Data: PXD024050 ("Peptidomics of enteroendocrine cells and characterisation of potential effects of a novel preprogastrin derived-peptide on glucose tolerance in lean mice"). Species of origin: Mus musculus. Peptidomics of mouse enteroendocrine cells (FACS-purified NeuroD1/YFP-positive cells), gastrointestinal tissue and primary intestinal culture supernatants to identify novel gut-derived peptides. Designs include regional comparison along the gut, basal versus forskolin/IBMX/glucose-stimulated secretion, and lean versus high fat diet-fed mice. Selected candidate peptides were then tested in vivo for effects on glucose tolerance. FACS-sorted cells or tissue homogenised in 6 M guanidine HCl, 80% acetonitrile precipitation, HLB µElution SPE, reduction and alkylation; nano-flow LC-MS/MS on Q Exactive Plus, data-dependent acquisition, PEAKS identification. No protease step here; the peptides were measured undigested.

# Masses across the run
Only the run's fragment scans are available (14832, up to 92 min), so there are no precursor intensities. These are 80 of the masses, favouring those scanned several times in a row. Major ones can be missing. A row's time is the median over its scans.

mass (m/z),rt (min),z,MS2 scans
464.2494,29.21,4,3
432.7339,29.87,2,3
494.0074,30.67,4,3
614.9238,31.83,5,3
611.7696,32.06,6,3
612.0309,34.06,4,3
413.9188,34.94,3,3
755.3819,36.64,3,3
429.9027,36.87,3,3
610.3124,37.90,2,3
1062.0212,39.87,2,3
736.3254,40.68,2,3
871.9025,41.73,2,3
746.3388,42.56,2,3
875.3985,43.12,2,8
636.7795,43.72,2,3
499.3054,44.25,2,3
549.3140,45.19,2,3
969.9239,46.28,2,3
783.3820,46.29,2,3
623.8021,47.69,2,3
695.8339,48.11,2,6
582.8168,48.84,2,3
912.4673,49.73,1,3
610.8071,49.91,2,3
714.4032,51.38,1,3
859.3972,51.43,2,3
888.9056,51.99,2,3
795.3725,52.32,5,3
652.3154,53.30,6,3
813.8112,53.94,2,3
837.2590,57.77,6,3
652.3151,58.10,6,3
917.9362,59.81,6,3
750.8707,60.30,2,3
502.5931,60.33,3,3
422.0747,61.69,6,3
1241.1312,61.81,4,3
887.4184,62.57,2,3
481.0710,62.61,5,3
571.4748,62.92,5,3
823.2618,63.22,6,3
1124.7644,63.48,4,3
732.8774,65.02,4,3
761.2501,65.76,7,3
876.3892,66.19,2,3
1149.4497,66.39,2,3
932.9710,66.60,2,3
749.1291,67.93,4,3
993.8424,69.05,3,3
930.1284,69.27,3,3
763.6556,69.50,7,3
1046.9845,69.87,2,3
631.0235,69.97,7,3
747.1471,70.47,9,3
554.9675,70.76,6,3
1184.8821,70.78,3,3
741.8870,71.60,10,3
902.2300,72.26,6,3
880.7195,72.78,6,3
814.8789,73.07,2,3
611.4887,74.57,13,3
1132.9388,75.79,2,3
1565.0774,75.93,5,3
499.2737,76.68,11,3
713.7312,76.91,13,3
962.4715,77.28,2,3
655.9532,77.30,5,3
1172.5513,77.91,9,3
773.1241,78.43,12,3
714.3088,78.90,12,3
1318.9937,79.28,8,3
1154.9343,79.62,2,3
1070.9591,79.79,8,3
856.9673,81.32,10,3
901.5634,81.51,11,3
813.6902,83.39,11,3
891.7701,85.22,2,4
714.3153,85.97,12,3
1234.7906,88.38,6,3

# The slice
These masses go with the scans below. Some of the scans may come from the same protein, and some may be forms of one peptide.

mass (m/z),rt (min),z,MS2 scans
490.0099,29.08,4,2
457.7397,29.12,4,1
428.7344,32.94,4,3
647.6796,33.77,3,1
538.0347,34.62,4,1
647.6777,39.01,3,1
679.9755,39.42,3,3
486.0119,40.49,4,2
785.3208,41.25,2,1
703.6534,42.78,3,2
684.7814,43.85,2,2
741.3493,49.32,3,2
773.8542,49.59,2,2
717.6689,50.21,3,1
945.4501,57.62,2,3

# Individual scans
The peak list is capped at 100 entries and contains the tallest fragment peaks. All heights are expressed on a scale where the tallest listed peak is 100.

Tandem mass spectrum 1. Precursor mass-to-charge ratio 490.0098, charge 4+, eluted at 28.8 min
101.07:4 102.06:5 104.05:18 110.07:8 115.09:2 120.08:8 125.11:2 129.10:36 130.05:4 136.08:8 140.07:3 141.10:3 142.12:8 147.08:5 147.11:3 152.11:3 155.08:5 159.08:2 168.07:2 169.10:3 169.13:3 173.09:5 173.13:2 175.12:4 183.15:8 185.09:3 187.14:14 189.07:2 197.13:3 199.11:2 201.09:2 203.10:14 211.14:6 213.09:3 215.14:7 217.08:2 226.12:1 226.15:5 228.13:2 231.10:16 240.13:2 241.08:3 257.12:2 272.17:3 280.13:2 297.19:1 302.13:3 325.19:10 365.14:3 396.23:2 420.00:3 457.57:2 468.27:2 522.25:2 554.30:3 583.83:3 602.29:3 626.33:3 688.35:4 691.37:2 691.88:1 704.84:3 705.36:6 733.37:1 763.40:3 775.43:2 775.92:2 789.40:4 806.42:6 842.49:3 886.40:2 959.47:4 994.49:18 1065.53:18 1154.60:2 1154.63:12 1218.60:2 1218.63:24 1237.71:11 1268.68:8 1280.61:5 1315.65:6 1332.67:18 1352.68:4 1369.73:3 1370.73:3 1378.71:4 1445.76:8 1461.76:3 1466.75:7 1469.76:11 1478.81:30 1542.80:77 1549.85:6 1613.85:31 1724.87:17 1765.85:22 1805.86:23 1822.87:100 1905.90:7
Possible sequences: {"LTEAPLNPKANREKM(+15.99)TQ": "85%"}
Marked peaks: 102.06 [imm. E] | 104.05 [imm. M] | 130.05 [y1-NH3] | 147.08 [y1] | 187.14 [a2] | 197.13 [b2-H2O] | 215.14 [b2] | 231.10 [y2-NH3] | 297.19 [internal PKA] | 302.13 [internal TEA] | 325.19 [internal PLN] | 396.23 [internal APLN] | 763.40 [y13-NH3++] | 1154.63 [y10-CH4SO] | 1218.63 [y10] | 1268.68 [y11-CH4SO] | 1315.65 [y11-NH3] | 1332.67 [y11] | 1445.76 [y12] | 1478.81 [y13-CH4SO] | 1542.80 [y13] | 1549.85 [y14-CH4SO] | 1613.85 [y14] | 1724.87 [y15-H2O]
Probably mixed in: MGSNRGASQAGMTGYGRPR, charge 4, m/z 489.23; its peaks: 175.12 [y1] | 189.07 [b2] | 272.17 [y2] | 994.49 [y9] | 1065.53 [y10] | 1280.61 [y12] | 1765.85 [y17] | 1822.87 [y18]

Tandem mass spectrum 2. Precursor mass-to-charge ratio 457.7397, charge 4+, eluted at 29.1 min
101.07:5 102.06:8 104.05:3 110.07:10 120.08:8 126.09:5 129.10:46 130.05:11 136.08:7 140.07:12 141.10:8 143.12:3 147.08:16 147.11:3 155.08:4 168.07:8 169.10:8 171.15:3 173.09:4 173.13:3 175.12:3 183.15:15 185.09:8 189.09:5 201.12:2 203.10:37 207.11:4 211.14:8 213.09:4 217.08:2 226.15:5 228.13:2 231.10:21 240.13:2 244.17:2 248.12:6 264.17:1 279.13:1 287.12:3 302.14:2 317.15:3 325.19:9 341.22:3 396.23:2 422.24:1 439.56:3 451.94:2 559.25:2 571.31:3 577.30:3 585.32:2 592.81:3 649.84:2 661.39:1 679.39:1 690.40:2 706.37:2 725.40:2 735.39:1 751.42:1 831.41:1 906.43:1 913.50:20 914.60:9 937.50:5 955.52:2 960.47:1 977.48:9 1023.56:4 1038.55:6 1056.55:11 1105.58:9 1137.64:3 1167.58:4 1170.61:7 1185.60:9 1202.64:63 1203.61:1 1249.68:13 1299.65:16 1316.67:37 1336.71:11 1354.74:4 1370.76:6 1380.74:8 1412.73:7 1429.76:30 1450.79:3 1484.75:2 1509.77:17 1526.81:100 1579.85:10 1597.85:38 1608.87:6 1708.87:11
Possible sequences: {"TEAPLNPKANREKMTQ": "99%"}
Marked peaks: 102.06 [imm. E] | 104.05 [imm. M] | 130.05 [y1-NH3] | 141.10 [internal AP-CO] | 147.08 [y1] | 169.10 [internal AP] | 183.15 [internal PL-CO] | 203.10 [a2] | 211.14 [internal PL] | 213.09 [b2-H2O] | 226.15 [internal PK] | 228.13 [internal LN] | 231.10 [b2] | 248.12 [y2] | 302.14 [b3] | 325.19 [internal PLN] | 396.23 [internal APLN] | 422.24 [internal PLNP] | 439.56 [y11+++] | 592.81 [y10-H2O++] | 649.84 [y11-H2O++] | 706.37 [y12-H2O++] | 725.40 [b13++] | 960.47 [y8-NH3] | 977.48 [y8] | 1105.58 [y9] | 1185.60 [y10-NH3] | 1202.64 [y10] | 1299.65 [y11-NH3] | 1316.67 [y11] | 1412.73 [y12-NH3] | 1429.76 [y12] | 1509.77 [y13-NH3] | 1526.81 [y13] | 1579.85 [y14-H2O] | 1597.85 [y14] | 1708.87 [y15-H2O]

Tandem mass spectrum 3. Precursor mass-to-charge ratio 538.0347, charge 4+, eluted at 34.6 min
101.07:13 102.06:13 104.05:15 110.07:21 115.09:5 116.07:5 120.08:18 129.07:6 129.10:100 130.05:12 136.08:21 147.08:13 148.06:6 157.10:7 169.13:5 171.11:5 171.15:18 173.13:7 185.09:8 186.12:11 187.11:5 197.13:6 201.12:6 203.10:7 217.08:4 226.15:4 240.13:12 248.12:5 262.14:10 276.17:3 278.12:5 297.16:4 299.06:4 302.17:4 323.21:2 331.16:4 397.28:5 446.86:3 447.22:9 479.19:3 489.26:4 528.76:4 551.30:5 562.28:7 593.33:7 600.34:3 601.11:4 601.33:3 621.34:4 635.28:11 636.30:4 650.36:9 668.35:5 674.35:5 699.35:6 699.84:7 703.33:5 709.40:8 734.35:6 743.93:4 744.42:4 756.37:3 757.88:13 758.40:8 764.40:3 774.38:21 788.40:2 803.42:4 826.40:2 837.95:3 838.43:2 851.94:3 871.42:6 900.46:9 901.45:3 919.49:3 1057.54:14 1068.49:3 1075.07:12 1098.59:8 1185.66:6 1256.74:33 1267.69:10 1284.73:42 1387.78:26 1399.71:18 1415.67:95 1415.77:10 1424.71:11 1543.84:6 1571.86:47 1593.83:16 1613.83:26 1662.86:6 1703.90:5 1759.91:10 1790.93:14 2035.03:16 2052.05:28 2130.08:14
Possible sequences: {"PSIVGRPRHQGVMVGMGQKD": "99%"}
Marked peaks: 104.05 [imm. M] | 110.07 [imm. H] | 157.10 [a2] | 185.09 [b2] | 262.14 [y2] | 447.22 [y4] | 593.33 [b11++] | 635.28 [y6] | 734.35 [y7] | 1185.66 [b11] | 1256.74 [a12] | 1267.69 [b12-NH3] | 1284.73 [b12] | 1387.78 [a13] | 1415.77 [b13] | 1571.86 [b15] | 1759.91 [b17] | 2035.03 [y19-NH3] | 2052.05 [y19]

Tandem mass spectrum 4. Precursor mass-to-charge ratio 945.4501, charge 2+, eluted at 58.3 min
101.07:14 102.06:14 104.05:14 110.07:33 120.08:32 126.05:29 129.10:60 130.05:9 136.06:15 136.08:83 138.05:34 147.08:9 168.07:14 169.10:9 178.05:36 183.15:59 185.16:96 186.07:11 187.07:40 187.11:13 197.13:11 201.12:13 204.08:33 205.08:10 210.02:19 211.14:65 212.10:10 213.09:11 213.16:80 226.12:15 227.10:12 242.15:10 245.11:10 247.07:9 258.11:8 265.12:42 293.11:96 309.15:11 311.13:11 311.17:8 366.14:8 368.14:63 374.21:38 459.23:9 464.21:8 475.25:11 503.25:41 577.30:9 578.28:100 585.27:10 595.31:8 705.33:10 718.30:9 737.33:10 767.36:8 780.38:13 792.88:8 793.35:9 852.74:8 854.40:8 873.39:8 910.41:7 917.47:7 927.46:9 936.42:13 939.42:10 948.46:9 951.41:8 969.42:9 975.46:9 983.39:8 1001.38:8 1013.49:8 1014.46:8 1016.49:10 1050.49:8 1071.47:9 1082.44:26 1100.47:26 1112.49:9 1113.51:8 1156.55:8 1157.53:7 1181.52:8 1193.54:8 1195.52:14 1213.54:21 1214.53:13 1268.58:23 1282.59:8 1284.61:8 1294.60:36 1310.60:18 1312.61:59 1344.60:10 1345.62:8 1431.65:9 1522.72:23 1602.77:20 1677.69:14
Possible sequences: {"IVMDSGDGVTHTVPIYEG": "99%"}
Marked peaks: 102.06 [imm. E] | 104.05 [imm. M] | 110.07 [imm. H] | 136.08 [imm. Y] | 185.16 [a2] | 187.07 [y2-H2O] | 205.08 [y2] | 213.16 [b2] | 368.14 [y3] | 374.21 [internal PIY] | 459.23 [b4] | 503.25 [internal PIYE] | 578.28 [y5] | 585.27 [b6-H2O] | 705.33 [b14++] | 718.30 [b7] | 975.46 [b10] | 1016.49 [y9] | 1112.49 [b11] | 1195.52 [b12-H2O] | 1213.54 [b12] | 1284.61 [a13] | 1294.60 [b13-H2O] | 1312.61 [b13] | 1431.65 [y14] | 1522.72 [b15]

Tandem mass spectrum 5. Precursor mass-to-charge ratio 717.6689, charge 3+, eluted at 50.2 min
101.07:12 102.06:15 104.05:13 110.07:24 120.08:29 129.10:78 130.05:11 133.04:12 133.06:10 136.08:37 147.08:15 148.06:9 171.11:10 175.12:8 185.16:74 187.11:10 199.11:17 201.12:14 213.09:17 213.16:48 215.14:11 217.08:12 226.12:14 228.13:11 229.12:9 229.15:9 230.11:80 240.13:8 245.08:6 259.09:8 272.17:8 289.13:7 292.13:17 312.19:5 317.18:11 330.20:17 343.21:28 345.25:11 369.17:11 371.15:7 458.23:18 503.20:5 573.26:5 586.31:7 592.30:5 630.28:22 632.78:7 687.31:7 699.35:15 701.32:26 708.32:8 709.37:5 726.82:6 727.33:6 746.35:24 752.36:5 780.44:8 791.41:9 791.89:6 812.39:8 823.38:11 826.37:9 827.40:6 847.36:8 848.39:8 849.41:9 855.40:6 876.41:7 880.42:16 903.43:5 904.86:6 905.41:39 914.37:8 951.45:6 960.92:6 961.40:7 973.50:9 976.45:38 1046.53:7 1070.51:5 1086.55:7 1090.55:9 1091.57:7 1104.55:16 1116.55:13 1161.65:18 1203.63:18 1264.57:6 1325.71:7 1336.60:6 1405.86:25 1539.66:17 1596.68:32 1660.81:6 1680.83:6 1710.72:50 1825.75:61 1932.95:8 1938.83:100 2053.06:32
Possible sequences: {"LVIDNGSGMC(+57.02)KAGFAGDDAPR": "99%"}
Marked peaks: 104.05 [imm. M] | 120.08 [imm. F] | 133.04 [imm. C(cam)] | 175.12 [y1] | 185.16 [a2] | 201.12 [internal ID-CO] | 213.16 [b2] | 229.12 [internal ID] | 272.17 [y2] | 289.13 [internal C(+57.02)K] | 343.21 [y3] | 458.23 [y4] | 573.26 [y5] | 630.28 [y6] | 632.78 [y12++] | 701.32 [y7] | 726.82 [y14++] | 752.36 [b15-H2O++] | 847.36 [y17-NH3++] | 848.39 [y8] | 904.86 [y18-NH3++] | 905.41 [y9] | 960.92 [y19-H2O++] | 961.40 [y19-NH3++] | 976.45 [y10] | 1104.55 [y11] | 1264.57 [y12] | 1539.66 [y15] | 1596.68 [y16] | 1710.72 [y17] | 1825.75 [y18] | 1938.83 [y19]

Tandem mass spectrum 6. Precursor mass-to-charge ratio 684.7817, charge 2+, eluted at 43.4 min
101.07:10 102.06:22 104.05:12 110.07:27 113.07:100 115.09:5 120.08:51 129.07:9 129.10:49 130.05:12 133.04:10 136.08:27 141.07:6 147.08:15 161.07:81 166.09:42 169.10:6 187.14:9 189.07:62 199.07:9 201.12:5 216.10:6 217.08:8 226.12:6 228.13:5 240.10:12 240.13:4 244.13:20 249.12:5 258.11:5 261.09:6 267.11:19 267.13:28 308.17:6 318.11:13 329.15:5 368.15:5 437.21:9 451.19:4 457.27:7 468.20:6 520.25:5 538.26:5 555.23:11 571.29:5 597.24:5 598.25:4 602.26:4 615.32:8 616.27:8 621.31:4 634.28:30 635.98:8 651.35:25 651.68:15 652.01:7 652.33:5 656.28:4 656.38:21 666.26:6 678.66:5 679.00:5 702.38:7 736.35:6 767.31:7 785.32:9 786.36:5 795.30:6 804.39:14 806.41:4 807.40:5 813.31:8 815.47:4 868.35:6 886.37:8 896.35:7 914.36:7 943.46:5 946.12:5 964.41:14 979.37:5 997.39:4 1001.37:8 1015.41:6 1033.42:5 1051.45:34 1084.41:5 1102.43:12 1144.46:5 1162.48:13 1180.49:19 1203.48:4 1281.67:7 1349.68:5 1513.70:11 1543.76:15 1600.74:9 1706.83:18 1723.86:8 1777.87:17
Possible sequences: {"GMESC(+57.02)GIHETTF": "99%"}
Marked peaks: 102.06 [imm. E] | 104.05 [imm. M] | 110.07 [imm. H] | 120.08 [imm. F] | 133.04 [imm. C(cam)] | 161.07 [a2] | 166.09 [y1] | 189.07 [b2] | 249.12 [y2-H2O] | 267.13 [y2] | 308.17 [internal GIH] | 318.11 [b3] | 368.15 [internal HET] | 437.21 [internal GIHE] | 468.20 [internal C(+57.02)GIH] | 616.27 [y5-H2O] | 634.28 [y5] | 804.39 [y7] | 964.41 [y8] | 1001.37 [b9] | 1051.45 [y9] | 1084.41 [b10-H2O] | 1102.43 [b10] | 1162.48 [y10-H2O] | 1180.49 [y10] | 1203.48 [b11]

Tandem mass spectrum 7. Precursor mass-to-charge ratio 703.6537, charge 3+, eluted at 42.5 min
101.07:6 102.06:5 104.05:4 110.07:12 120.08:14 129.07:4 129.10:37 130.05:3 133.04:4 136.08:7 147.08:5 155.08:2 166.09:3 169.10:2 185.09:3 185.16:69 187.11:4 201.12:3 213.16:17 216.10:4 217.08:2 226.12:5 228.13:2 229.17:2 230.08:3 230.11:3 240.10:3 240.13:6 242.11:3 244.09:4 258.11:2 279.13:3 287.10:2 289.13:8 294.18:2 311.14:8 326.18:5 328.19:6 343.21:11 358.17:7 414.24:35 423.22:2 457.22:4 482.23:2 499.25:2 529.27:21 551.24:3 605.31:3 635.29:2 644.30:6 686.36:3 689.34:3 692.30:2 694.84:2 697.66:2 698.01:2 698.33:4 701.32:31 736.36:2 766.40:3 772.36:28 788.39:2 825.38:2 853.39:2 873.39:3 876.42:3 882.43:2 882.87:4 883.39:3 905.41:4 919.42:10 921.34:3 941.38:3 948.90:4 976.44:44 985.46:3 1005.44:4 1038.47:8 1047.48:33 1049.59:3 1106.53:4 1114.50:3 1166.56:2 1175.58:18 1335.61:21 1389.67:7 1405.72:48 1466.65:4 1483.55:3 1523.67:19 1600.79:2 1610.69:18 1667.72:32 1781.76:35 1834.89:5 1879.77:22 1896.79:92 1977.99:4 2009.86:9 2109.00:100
Possible sequences: {"VIDNGSGMC(+57.02)KAGFAGDDAPRA": "98%"}
Marked peaks: 104.05 [imm. M] | 120.08 [imm. F] | 129.07 [internal AG] | 133.04 [imm. C(cam)] | 169.10 [internal AP] | 185.16 [a2] | 213.16 [b2] | 230.08 [internal DN] | 244.09 [internal AGD] | 287.10 [internal DNG] | 289.13 [internal C(+57.02)K] | 326.18 [y3-NH3] | 328.19 [b3] | 343.21 [y3] | 414.24 [y4] | 482.23 [b5-NH3] | 499.25 [b5] | 529.27 [y5] | 644.30 [y6] | 701.32 [y7] | 772.36 [y8] | 882.87 [y18-NH3++] | 919.42 [y9] | 948.90 [y19++] | 976.44 [y10] | 1005.44 [y20++] | 1047.48 [y11] | 1175.58 [y12] | 1335.61 [y13] | 1466.65 [y14] | 1523.67 [y15] | 1610.69 [y16] | 1667.72 [y17] | 1781.76 [y18] | 1879.77 [y19-NH3] | 1896.79 [y19] | 2009.86 [y20]

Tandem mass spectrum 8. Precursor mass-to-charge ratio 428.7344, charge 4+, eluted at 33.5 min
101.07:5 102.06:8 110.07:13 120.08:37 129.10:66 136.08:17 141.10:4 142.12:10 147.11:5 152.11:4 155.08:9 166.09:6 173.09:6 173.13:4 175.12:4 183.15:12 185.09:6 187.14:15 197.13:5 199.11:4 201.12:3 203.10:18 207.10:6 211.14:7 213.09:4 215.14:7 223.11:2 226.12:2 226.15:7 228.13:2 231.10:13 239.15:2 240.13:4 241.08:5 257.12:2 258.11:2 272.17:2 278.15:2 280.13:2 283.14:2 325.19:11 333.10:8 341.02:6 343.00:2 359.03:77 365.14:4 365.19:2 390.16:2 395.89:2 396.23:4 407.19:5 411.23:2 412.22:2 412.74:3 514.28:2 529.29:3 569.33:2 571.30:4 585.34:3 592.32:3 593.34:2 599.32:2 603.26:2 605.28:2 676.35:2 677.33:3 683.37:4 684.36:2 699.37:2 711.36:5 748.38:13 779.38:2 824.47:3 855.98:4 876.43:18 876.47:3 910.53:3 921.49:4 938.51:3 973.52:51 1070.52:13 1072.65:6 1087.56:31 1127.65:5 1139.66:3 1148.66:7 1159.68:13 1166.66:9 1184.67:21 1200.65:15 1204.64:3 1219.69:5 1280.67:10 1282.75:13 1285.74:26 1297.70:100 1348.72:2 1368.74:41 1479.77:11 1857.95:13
Relative to scan 1, the neutral mass is about 245.10 Da lighter. Recurring here: that scan's b2. Shifted by that mass: scan 1's y10 to 973.52 (y8 here), y11 to 1087.56 (y9 here), y12 to 1200.65 (y10 here), y13 to 1297.70 (y11 here), y14 to 1368.74 (y12 here).
Possible sequences: {"LTEAPLNPKANREKM": "99%"}
Marked peaks: 102.06 [imm. E] | 187.14 [a2] | 197.13 [b2-H2O] | 215.14 [b2] | 278.15 [y2] | 325.19 [internal PLN] | 396.23 [internal APLN] | 407.19 [y3] | 411.23 [internal NPKA] | 592.32 [y10-NH3++] | 676.35 [y12-NH3++] | 677.33 [y5] | 748.38 [y6] | 876.47 [y7] | 973.52 [y8] | 1087.56 [y9] | 1200.65 [y10] | 1280.67 [y11-NH3] | 1297.70 [y11] | 1368.74 [y12] | 1479.77 [y13-H2O]

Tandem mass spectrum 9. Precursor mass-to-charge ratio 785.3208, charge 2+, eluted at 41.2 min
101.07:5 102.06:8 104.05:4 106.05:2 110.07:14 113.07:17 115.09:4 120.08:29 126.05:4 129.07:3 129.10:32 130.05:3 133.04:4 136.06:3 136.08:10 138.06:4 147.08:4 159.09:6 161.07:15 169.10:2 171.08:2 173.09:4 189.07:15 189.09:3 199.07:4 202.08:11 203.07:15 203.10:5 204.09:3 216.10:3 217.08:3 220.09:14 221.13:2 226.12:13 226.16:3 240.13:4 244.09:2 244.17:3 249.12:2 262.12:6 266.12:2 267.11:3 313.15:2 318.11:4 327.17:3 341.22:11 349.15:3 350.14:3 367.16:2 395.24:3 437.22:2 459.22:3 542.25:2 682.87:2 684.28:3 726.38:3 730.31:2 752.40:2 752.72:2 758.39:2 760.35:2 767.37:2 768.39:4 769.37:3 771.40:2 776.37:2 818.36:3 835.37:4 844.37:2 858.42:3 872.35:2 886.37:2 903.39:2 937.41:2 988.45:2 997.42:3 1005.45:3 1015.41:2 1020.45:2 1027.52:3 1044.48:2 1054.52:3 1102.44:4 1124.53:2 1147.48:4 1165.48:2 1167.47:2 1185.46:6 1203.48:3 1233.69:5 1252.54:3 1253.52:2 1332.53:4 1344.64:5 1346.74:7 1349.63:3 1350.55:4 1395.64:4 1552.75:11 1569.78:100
Relative to scan 6, the neutral mass is about 201.08 Da heavier. Recurring here: scan 6's b2, b3, b10 and b11. Shifted by that mass: that scan's y1 to 367.16 (y3 here), y5 to 835.37 (y7 here), y7 to 1005.45 (y9 here), y8 to 1165.48 (y10 here), y9 to 1252.54 (y11 here).
Possible sequences: {"GMESC(+57.02)GIHETTFNS": "99%"}
Marked peaks: 102.06 [imm. E] | 104.05 [imm. M] | 106.05 [y1] | 110.07 [imm. H] | 120.08 [imm. F] | 133.04 [imm. C(cam)] | 161.07 [a2] | 189.07 [b2] | 202.08 [y2-H2O] | 203.07 [y2-NH3] | 220.09 [y2] | 318.11 [b3] | 349.15 [y3-H2O] | 350.14 [y3-NH3] | 367.16 [y3] | 437.22 [internal GIHE] | 835.37 [y7] | 872.35 [b8] | 988.45 [y9-NH3] | 1005.45 [y9] | 1102.44 [b10] | 1147.48 [y10-H2O] | 1165.48 [y10] | 1185.46 [b11-H2O] | 1203.48 [b11] | 1252.54 [y11] | 1332.53 [b12-H2O] | 1350.55 [b12]

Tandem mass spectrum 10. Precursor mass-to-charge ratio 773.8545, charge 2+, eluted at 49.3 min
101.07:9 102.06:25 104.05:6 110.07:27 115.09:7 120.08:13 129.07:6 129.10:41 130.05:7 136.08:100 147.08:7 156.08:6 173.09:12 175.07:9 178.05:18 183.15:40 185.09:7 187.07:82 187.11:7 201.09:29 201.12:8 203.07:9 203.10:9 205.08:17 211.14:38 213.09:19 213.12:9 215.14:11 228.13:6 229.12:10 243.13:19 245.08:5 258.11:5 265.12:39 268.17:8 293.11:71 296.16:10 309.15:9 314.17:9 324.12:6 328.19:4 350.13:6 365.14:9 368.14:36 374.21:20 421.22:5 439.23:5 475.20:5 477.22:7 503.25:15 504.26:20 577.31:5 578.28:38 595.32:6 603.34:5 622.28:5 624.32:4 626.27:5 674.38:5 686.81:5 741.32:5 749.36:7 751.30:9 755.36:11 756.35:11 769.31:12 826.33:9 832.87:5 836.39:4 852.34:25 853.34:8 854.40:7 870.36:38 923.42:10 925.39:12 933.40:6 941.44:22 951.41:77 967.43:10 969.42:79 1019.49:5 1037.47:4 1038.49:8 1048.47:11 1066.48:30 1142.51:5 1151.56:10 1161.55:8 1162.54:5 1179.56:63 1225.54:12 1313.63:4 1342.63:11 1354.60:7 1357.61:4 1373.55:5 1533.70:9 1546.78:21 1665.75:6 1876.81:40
Relative to scan 4, this peptide measures about 343.19 Da lighter. Shared peaks include that scan's y2, y3 and y5. Shifted by that mass: that scan's b11 to 769.31 (b8 here), b12 to 870.36 (b9 here), b13 to 969.42 (b10 here), b15 to 1179.56 (b12 here).
Possible sequences: {"DSGDGVTHTVPIYEG": "99%"}
Marked peaks: 102.06 [imm. E] | 110.07 [imm. H] | 136.08 [imm. Y] | 175.07 [a2] | 183.15 [internal PI-CO] | 187.07 [y2-H2O] | 201.12 [internal VT] | 203.07 [b2] | 205.08 [y2] | 211.14 [internal PI] | 265.12 [internal YE-CO] | 293.11 [internal YE] | 350.13 [y3-H2O] | 368.14 [y3] | 374.21 [internal PIY] | 439.23 [internal VTHT] | 503.25 [internal PIYE] | 578.28 [y5] | 741.32 [a8] | 751.30 [b8-H2O] | 769.31 [b8] | 852.34 [b9-H2O] | 870.36 [b9] | 941.44 [a10] | 951.41 [b10-H2O] | 969.42 [b10] | 1048.47 [b11-H2O] | 1066.48 [b11] | 1151.56 [a12] | 1161.55 [b12-H2O] | 1179.56 [b12] | 1342.63 [b13]

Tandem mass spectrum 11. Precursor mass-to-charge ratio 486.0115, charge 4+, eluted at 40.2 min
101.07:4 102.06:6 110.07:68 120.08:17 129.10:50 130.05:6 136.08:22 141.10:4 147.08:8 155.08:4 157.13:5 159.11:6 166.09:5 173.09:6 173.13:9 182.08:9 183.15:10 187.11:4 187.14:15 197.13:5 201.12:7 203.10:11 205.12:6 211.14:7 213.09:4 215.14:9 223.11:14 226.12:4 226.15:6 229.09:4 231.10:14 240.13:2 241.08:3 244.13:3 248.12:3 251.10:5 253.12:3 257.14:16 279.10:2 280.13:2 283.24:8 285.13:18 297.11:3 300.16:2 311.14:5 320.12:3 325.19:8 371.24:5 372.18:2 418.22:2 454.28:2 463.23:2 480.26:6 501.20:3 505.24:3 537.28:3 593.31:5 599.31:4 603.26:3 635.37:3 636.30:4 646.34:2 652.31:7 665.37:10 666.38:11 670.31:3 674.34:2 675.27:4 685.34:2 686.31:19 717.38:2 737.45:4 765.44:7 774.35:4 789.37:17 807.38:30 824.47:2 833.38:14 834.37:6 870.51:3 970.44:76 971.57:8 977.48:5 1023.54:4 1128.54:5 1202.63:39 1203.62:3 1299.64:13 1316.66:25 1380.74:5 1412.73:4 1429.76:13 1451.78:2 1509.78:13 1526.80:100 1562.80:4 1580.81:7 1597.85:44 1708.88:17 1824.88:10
Relative to scan 1, the neutral mass is about 15.99 Da lighter. The peaks in common include that scan's b2 and y1. Shifted by that mass: that scan's y10 to 1202.63, y11 to 1316.66, y12 to 1429.76, y13 to 1526.80, y14 to 1597.85.
Possible sequences: {"LTEAPLNPKANREKMTQ": "99%"}
Marked peaks: 101.07 [imm. Q] | 102.06 [imm. E] | 130.05 [y1-NH3] | 147.08 [y1] | 187.14 [a2] | 197.13 [b2-H2O] | 215.14 [b2] | 231.10 [y2-NH3] | 248.12 [y2] | 325.19 [internal PLN] | 593.31 [y10-NH3++] | 636.30 [y5] | 977.48 [y8] | 1202.63 [y10] | 1299.64 [y11-NH3] | 1316.66 [y11] | 1412.73 [y12-NH3] | 1429.76 [y12] | 1509.78 [y13-NH3] | 1526.80 [y13] | 1580.81 [y14-NH3] | 1597.85 [y14] | 1708.88 [y15-H2O]

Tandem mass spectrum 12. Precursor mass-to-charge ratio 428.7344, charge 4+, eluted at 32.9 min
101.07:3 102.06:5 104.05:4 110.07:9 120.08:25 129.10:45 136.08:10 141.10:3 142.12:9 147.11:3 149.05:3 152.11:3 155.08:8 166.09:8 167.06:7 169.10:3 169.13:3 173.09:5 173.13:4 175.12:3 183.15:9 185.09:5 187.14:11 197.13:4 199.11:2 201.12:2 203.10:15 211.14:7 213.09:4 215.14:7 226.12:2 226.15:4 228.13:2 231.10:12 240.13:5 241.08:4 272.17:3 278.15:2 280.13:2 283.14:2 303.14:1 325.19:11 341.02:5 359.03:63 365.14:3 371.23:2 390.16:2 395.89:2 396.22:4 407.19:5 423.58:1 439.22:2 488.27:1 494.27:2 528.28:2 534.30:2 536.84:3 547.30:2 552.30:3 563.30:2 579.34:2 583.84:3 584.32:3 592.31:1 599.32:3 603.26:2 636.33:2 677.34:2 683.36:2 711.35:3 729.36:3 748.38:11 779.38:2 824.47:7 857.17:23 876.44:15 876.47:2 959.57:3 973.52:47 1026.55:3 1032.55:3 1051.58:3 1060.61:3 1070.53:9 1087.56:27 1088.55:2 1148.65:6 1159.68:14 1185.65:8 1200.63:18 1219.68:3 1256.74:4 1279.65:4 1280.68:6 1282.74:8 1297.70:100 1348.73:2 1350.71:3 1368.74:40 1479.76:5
Same precursor as scan 8. Recurring here: that scan's y5, y6, y7, y8, y9, y10, y11 and y12.
Possible sequences: {"LTEAPLNPKANREKM": "99%"}
Marked peaks: 102.06 [imm. E] | 104.05 [imm. M] | 187.14 [a2] | 197.13 [b2-H2O] | 215.14 [b2] | 278.15 [y2] | 325.19 [internal PLN] | 390.16 [y3-NH3] | 396.22 [internal APLN] | 407.19 [y3] | 494.27 [b5-H2O] | 528.28 [internal NREK] | 563.30 [y4] | 592.31 [y10-NH3++] | 677.34 [y5] | 748.38 [y6] | 876.47 [y7] | 973.52 [y8] | 1070.53 [y9-NH3] | 1087.56 [y9] | 1200.63 [y10] | 1280.68 [y11-NH3] | 1297.70 [y11] | 1350.71 [y12-H2O] | 1368.74 [y12] | 1479.76 [y13-H2O]

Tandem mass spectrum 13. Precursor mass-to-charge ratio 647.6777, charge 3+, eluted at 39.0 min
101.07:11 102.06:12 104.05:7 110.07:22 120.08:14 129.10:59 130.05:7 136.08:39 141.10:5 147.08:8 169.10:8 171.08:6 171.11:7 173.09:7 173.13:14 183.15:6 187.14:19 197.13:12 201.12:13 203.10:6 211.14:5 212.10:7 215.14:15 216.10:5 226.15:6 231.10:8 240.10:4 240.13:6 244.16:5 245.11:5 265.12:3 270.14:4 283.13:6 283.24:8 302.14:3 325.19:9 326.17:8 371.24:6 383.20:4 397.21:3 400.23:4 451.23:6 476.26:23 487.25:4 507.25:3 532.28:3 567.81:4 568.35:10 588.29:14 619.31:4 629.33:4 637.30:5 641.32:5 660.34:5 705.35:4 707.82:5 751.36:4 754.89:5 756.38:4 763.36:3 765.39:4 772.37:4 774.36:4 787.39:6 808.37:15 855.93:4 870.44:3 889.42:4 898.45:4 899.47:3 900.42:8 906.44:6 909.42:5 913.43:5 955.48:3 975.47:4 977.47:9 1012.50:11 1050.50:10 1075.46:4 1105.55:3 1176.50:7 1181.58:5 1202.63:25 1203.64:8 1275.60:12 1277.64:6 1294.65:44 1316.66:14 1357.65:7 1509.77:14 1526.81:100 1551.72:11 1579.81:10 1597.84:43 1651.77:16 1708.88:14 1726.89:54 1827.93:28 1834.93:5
Same neutral mass as scan 11, at another charge. Recurring here: scan 11's b2, y1, y8, y10, y13 and y14.
Possible sequences: {"LTEAPLNPKANREKMTQ": "99%"}
Marked peaks: 101.07 [imm. Q] | 102.06 [imm. E] | 104.05 [imm. M] | 130.05 [y1-NH3] | 147.08 [y1] | 187.14 [a2] | 197.13 [b2-H2O] | 215.14 [b2] | 231.10 [y2-NH3] | 302.14 [internal TEA] | 325.19 [internal PLN] | 326.17 [b3-H2O] | 397.21 [b4-H2O] | 889.42 [y7-NH3] | 906.44 [y7] | 977.47 [y8] | 1202.63 [y10] | 1509.77 [y13-NH3] | 1526.81 [y13] | 1597.84 [y14] | 1708.88 [y15-H2O] | 1726.89 [y15] | 1827.93 [y16]

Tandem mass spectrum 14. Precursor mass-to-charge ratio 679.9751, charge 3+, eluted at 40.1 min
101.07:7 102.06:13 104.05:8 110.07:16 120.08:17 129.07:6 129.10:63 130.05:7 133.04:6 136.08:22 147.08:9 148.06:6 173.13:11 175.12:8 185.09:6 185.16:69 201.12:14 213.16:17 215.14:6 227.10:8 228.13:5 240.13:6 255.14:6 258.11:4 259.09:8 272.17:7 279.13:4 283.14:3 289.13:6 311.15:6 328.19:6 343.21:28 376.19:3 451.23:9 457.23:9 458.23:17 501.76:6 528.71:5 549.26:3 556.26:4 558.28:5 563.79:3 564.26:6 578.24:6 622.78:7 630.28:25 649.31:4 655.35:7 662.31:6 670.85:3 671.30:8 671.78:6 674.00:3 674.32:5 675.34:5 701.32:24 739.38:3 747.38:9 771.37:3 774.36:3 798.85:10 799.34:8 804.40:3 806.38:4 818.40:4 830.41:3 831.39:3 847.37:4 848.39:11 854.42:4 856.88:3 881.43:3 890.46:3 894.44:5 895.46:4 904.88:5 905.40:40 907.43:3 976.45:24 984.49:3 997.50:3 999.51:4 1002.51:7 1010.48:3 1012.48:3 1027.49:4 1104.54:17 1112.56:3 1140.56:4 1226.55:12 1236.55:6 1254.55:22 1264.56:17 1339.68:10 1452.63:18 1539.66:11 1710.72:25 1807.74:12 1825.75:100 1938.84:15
Compared with scan 7, this peptide measures about 71.04 Da lighter. Recurring here: that scan's b2 and b3. Moved by the same mass: that scan's y3 to 272.17 (y2 here), y4 to 343.21 (y3 here), y5 to 458.23 (y4 here), y7 to 630.28 (y6 here), y8 to 701.32 (y7 here).
Possible sequences: {"VIDNGSGMC(+57.02)KAGFAGDDAPR": "99%"}
Marked peaks: 104.05 [imm. M] | 120.08 [imm. F] | 129.07 [internal AG] | 133.04 [imm. C(cam)] | 175.12 [y1] | 185.16 [a2] | 213.16 [b2] | 255.14 [y2-NH3] | 272.17 [y2] | 289.13 [internal C(+57.02)K] | 328.19 [b3] | 343.21 [y3] | 458.23 [y4] | 630.28 [y6] | 701.32 [y7] | 798.85 [y16++] | 847.37 [y17-NH3++] | 848.39 [y8] | 904.88 [y18-NH3++] | 905.40 [y9] | 976.45 [y10] | 1104.54 [y11] | 1264.56 [y12] | 1452.63 [y14] | 1539.66 [y15] | 1710.72 [y17] | 1807.74 [y18-H2O] | 1825.75 [y18] | 1938.84 [y19]

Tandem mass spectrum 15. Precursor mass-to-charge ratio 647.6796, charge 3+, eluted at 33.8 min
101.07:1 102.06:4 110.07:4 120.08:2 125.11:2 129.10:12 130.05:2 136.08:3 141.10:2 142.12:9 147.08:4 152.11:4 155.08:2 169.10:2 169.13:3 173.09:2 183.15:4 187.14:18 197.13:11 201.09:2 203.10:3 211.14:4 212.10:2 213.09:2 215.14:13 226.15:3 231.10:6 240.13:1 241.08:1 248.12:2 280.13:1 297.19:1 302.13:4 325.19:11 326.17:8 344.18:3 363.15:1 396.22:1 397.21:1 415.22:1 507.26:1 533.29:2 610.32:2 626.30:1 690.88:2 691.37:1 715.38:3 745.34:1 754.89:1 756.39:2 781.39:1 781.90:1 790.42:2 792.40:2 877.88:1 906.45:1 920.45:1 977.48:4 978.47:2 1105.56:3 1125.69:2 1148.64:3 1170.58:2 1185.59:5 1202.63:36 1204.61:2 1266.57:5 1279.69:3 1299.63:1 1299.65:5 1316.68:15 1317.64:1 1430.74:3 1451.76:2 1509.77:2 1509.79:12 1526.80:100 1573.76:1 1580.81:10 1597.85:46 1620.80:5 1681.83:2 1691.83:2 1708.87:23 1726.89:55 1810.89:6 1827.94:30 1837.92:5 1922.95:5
Same neutral mass as scan 11, at another charge, but 6 min earlier. Shared peaks include that scan's b2, y1, y2, y8, y10, y11, y13 and y14.
Possible sequences: {"LTEAPLNPKANREKMTQ": "99%"}
Marked peaks: 101.07 [imm. Q] | 102.06 [imm. E] | 130.05 [y1-NH3] | 141.10 [internal AP-CO] | 147.08 [y1] | 169.10 [internal AP] | 173.09 [internal EA-CO] | 183.15 [internal PL-CO] | 187.14 [a2] | 197.13 [b2-H2O] | 201.09 [internal EA] | 211.14 [internal PL] | 212.10 [internal NP] | 215.14 [b2] | 226.15 [internal PK] | 231.10 [y2-NH3] | 248.12 [y2] | 297.19 [internal PKA] | 302.13 [internal TEA] | 325.19 [internal PLN] | 326.17 [b3-H2O] | 344.18 [b3] | 396.22 [internal APLN] | 397.21 [b4-H2O] | 415.22 [b4] | 507.26 [y4] | 533.29 [y14+++] | 715.38 [y12++] | 790.42 [y14-H2O++] | 792.40 [y6] | 906.45 [y7] | 977.48 [y8] | 1105.56 [y9] | 1202.63 [y10] | 1299.65 [y11-NH3] | 1316.68 [y11] | 1509.79 [y13-NH3] | 1526.80 [y13] | 1580.81 [y14-NH3] | 1597.85 [y14] | 1708.87 [y15-H2O] | 1726.89 [y15] | 1810.89 [y16-NH3] | 1827.94 [y16]

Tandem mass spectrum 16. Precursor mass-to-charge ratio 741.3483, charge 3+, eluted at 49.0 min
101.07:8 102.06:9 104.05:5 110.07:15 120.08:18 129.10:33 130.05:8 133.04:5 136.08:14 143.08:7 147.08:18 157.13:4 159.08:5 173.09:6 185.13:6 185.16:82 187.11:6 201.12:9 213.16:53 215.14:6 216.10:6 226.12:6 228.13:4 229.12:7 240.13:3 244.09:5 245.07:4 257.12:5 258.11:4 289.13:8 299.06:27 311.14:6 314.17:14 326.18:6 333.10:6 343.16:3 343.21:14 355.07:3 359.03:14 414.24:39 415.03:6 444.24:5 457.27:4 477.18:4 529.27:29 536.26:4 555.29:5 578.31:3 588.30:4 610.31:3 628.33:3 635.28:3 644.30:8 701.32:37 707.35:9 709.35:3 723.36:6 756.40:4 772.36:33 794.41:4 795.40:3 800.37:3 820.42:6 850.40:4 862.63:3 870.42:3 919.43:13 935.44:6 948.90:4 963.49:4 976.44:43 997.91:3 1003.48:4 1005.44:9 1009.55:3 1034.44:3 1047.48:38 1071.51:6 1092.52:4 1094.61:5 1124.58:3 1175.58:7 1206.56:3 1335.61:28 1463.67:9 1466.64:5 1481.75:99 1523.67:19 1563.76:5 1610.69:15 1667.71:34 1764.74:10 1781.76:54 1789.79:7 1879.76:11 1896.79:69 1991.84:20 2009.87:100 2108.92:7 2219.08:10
Compared with scan 5, this peptide measures about 71.04 Da heavier. Recurring here: that scan's b2. Shifted by that mass: scan 5's y2 to 343.21 (y3 here), y3 to 414.24 (y4 here), y4 to 529.27 (y5 here), y5 to 644.30 (y6 here), y6 to 701.32 (y7 here).
Possible sequences: {"LVIDNGSGMC(+57.02)KAGFAGDDAPRA": "99%"}
Marked peaks: 104.05 [imm. M] | 120.08 [imm. F] | 133.04 [imm. C(cam)] | 185.16 [a2] | 201.12 [internal ID-CO] | 213.16 [b2] | 229.12 [internal ID] | 244.09 [internal AGD] | 289.13 [internal C(+57.02)K] | 326.18 [y3-NH3] | 343.16 [internal IDN] | 343.21 [y3] | 414.24 [y4] | 529.27 [y5] | 588.30 [y12++] | 644.30 [y6] | 701.32 [y7] | 772.36 [y8] | 919.43 [y9] | 948.90 [y19++] | 976.44 [y10] | 1005.44 [y20++] | 1175.58 [y12] | 1335.61 [y13] | 1466.64 [y14] | 1523.67 [y15] | 1610.69 [y16] | 1667.71 [y17] | 1764.74 [y18-NH3] | 1781.76 [y18] | 1879.76 [y19-NH3] | 1896.79 [y19] | 2009.87 [y20] | 2108.92 [y21]

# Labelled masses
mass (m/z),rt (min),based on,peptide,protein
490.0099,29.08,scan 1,LTEAPLNPKANREKM(+15.99)TQ,Actg1 (or a close relative)
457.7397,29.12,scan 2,TEAPLNPKANREKMTQ,Actg1 (or a close relative)
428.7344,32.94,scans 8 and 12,LTEAPLNPKANREKM,Actg1 (or a close relative)
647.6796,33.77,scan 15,LTEAPLNPKANREKMTQ,Actg1 (or a close relative)
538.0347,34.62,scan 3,PSIVGRPRHQGVMVGMGQKD,Actg1 (or a close relative)
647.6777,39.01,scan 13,LTEAPLNPKANREKMTQ,Actg1 (or a close relative)
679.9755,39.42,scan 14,VIDNGSGMC(+57.02)KAGFAGDDAPR,Actg1
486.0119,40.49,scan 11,LTEAPLNPKANREKMTQ,Actg1 (or a close relative)
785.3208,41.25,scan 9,GMESC(+57.02)GIHETTFNS,Actg1 (or a close relative)
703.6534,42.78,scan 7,VIDNGSGMC(+57.02)KAGFAGDDAPRA,Actg1
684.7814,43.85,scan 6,GMESC(+57.02)GIHETTF,Actg1 (or a close relative)
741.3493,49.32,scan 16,LVIDNGSGMC(+57.02)KAGFAGDDAPRA,Actg1
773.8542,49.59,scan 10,DSGDGVTHTVPIYEG,Actg1 (or a close relative)
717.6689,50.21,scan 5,LVIDNGSGMC(+57.02)KAGFAGDDAPR,Actg1
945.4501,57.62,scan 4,IVMDSGDGVTHTVPIYEG,Actg1 (or a close relative)

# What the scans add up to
- Scans 1, 2, 3, 4, 5, 6, 7, 8, 9, 10, 11, 12, 13, 14, 15 and 16: 12 peptides of Actin, cytoplasmic 2 (Actg1, P63260). These scans cover residues 8-29, 32-51, 105-121, 151-168 and 268-281 of its 375 residues. 8 of the peptides could also come from a close relative.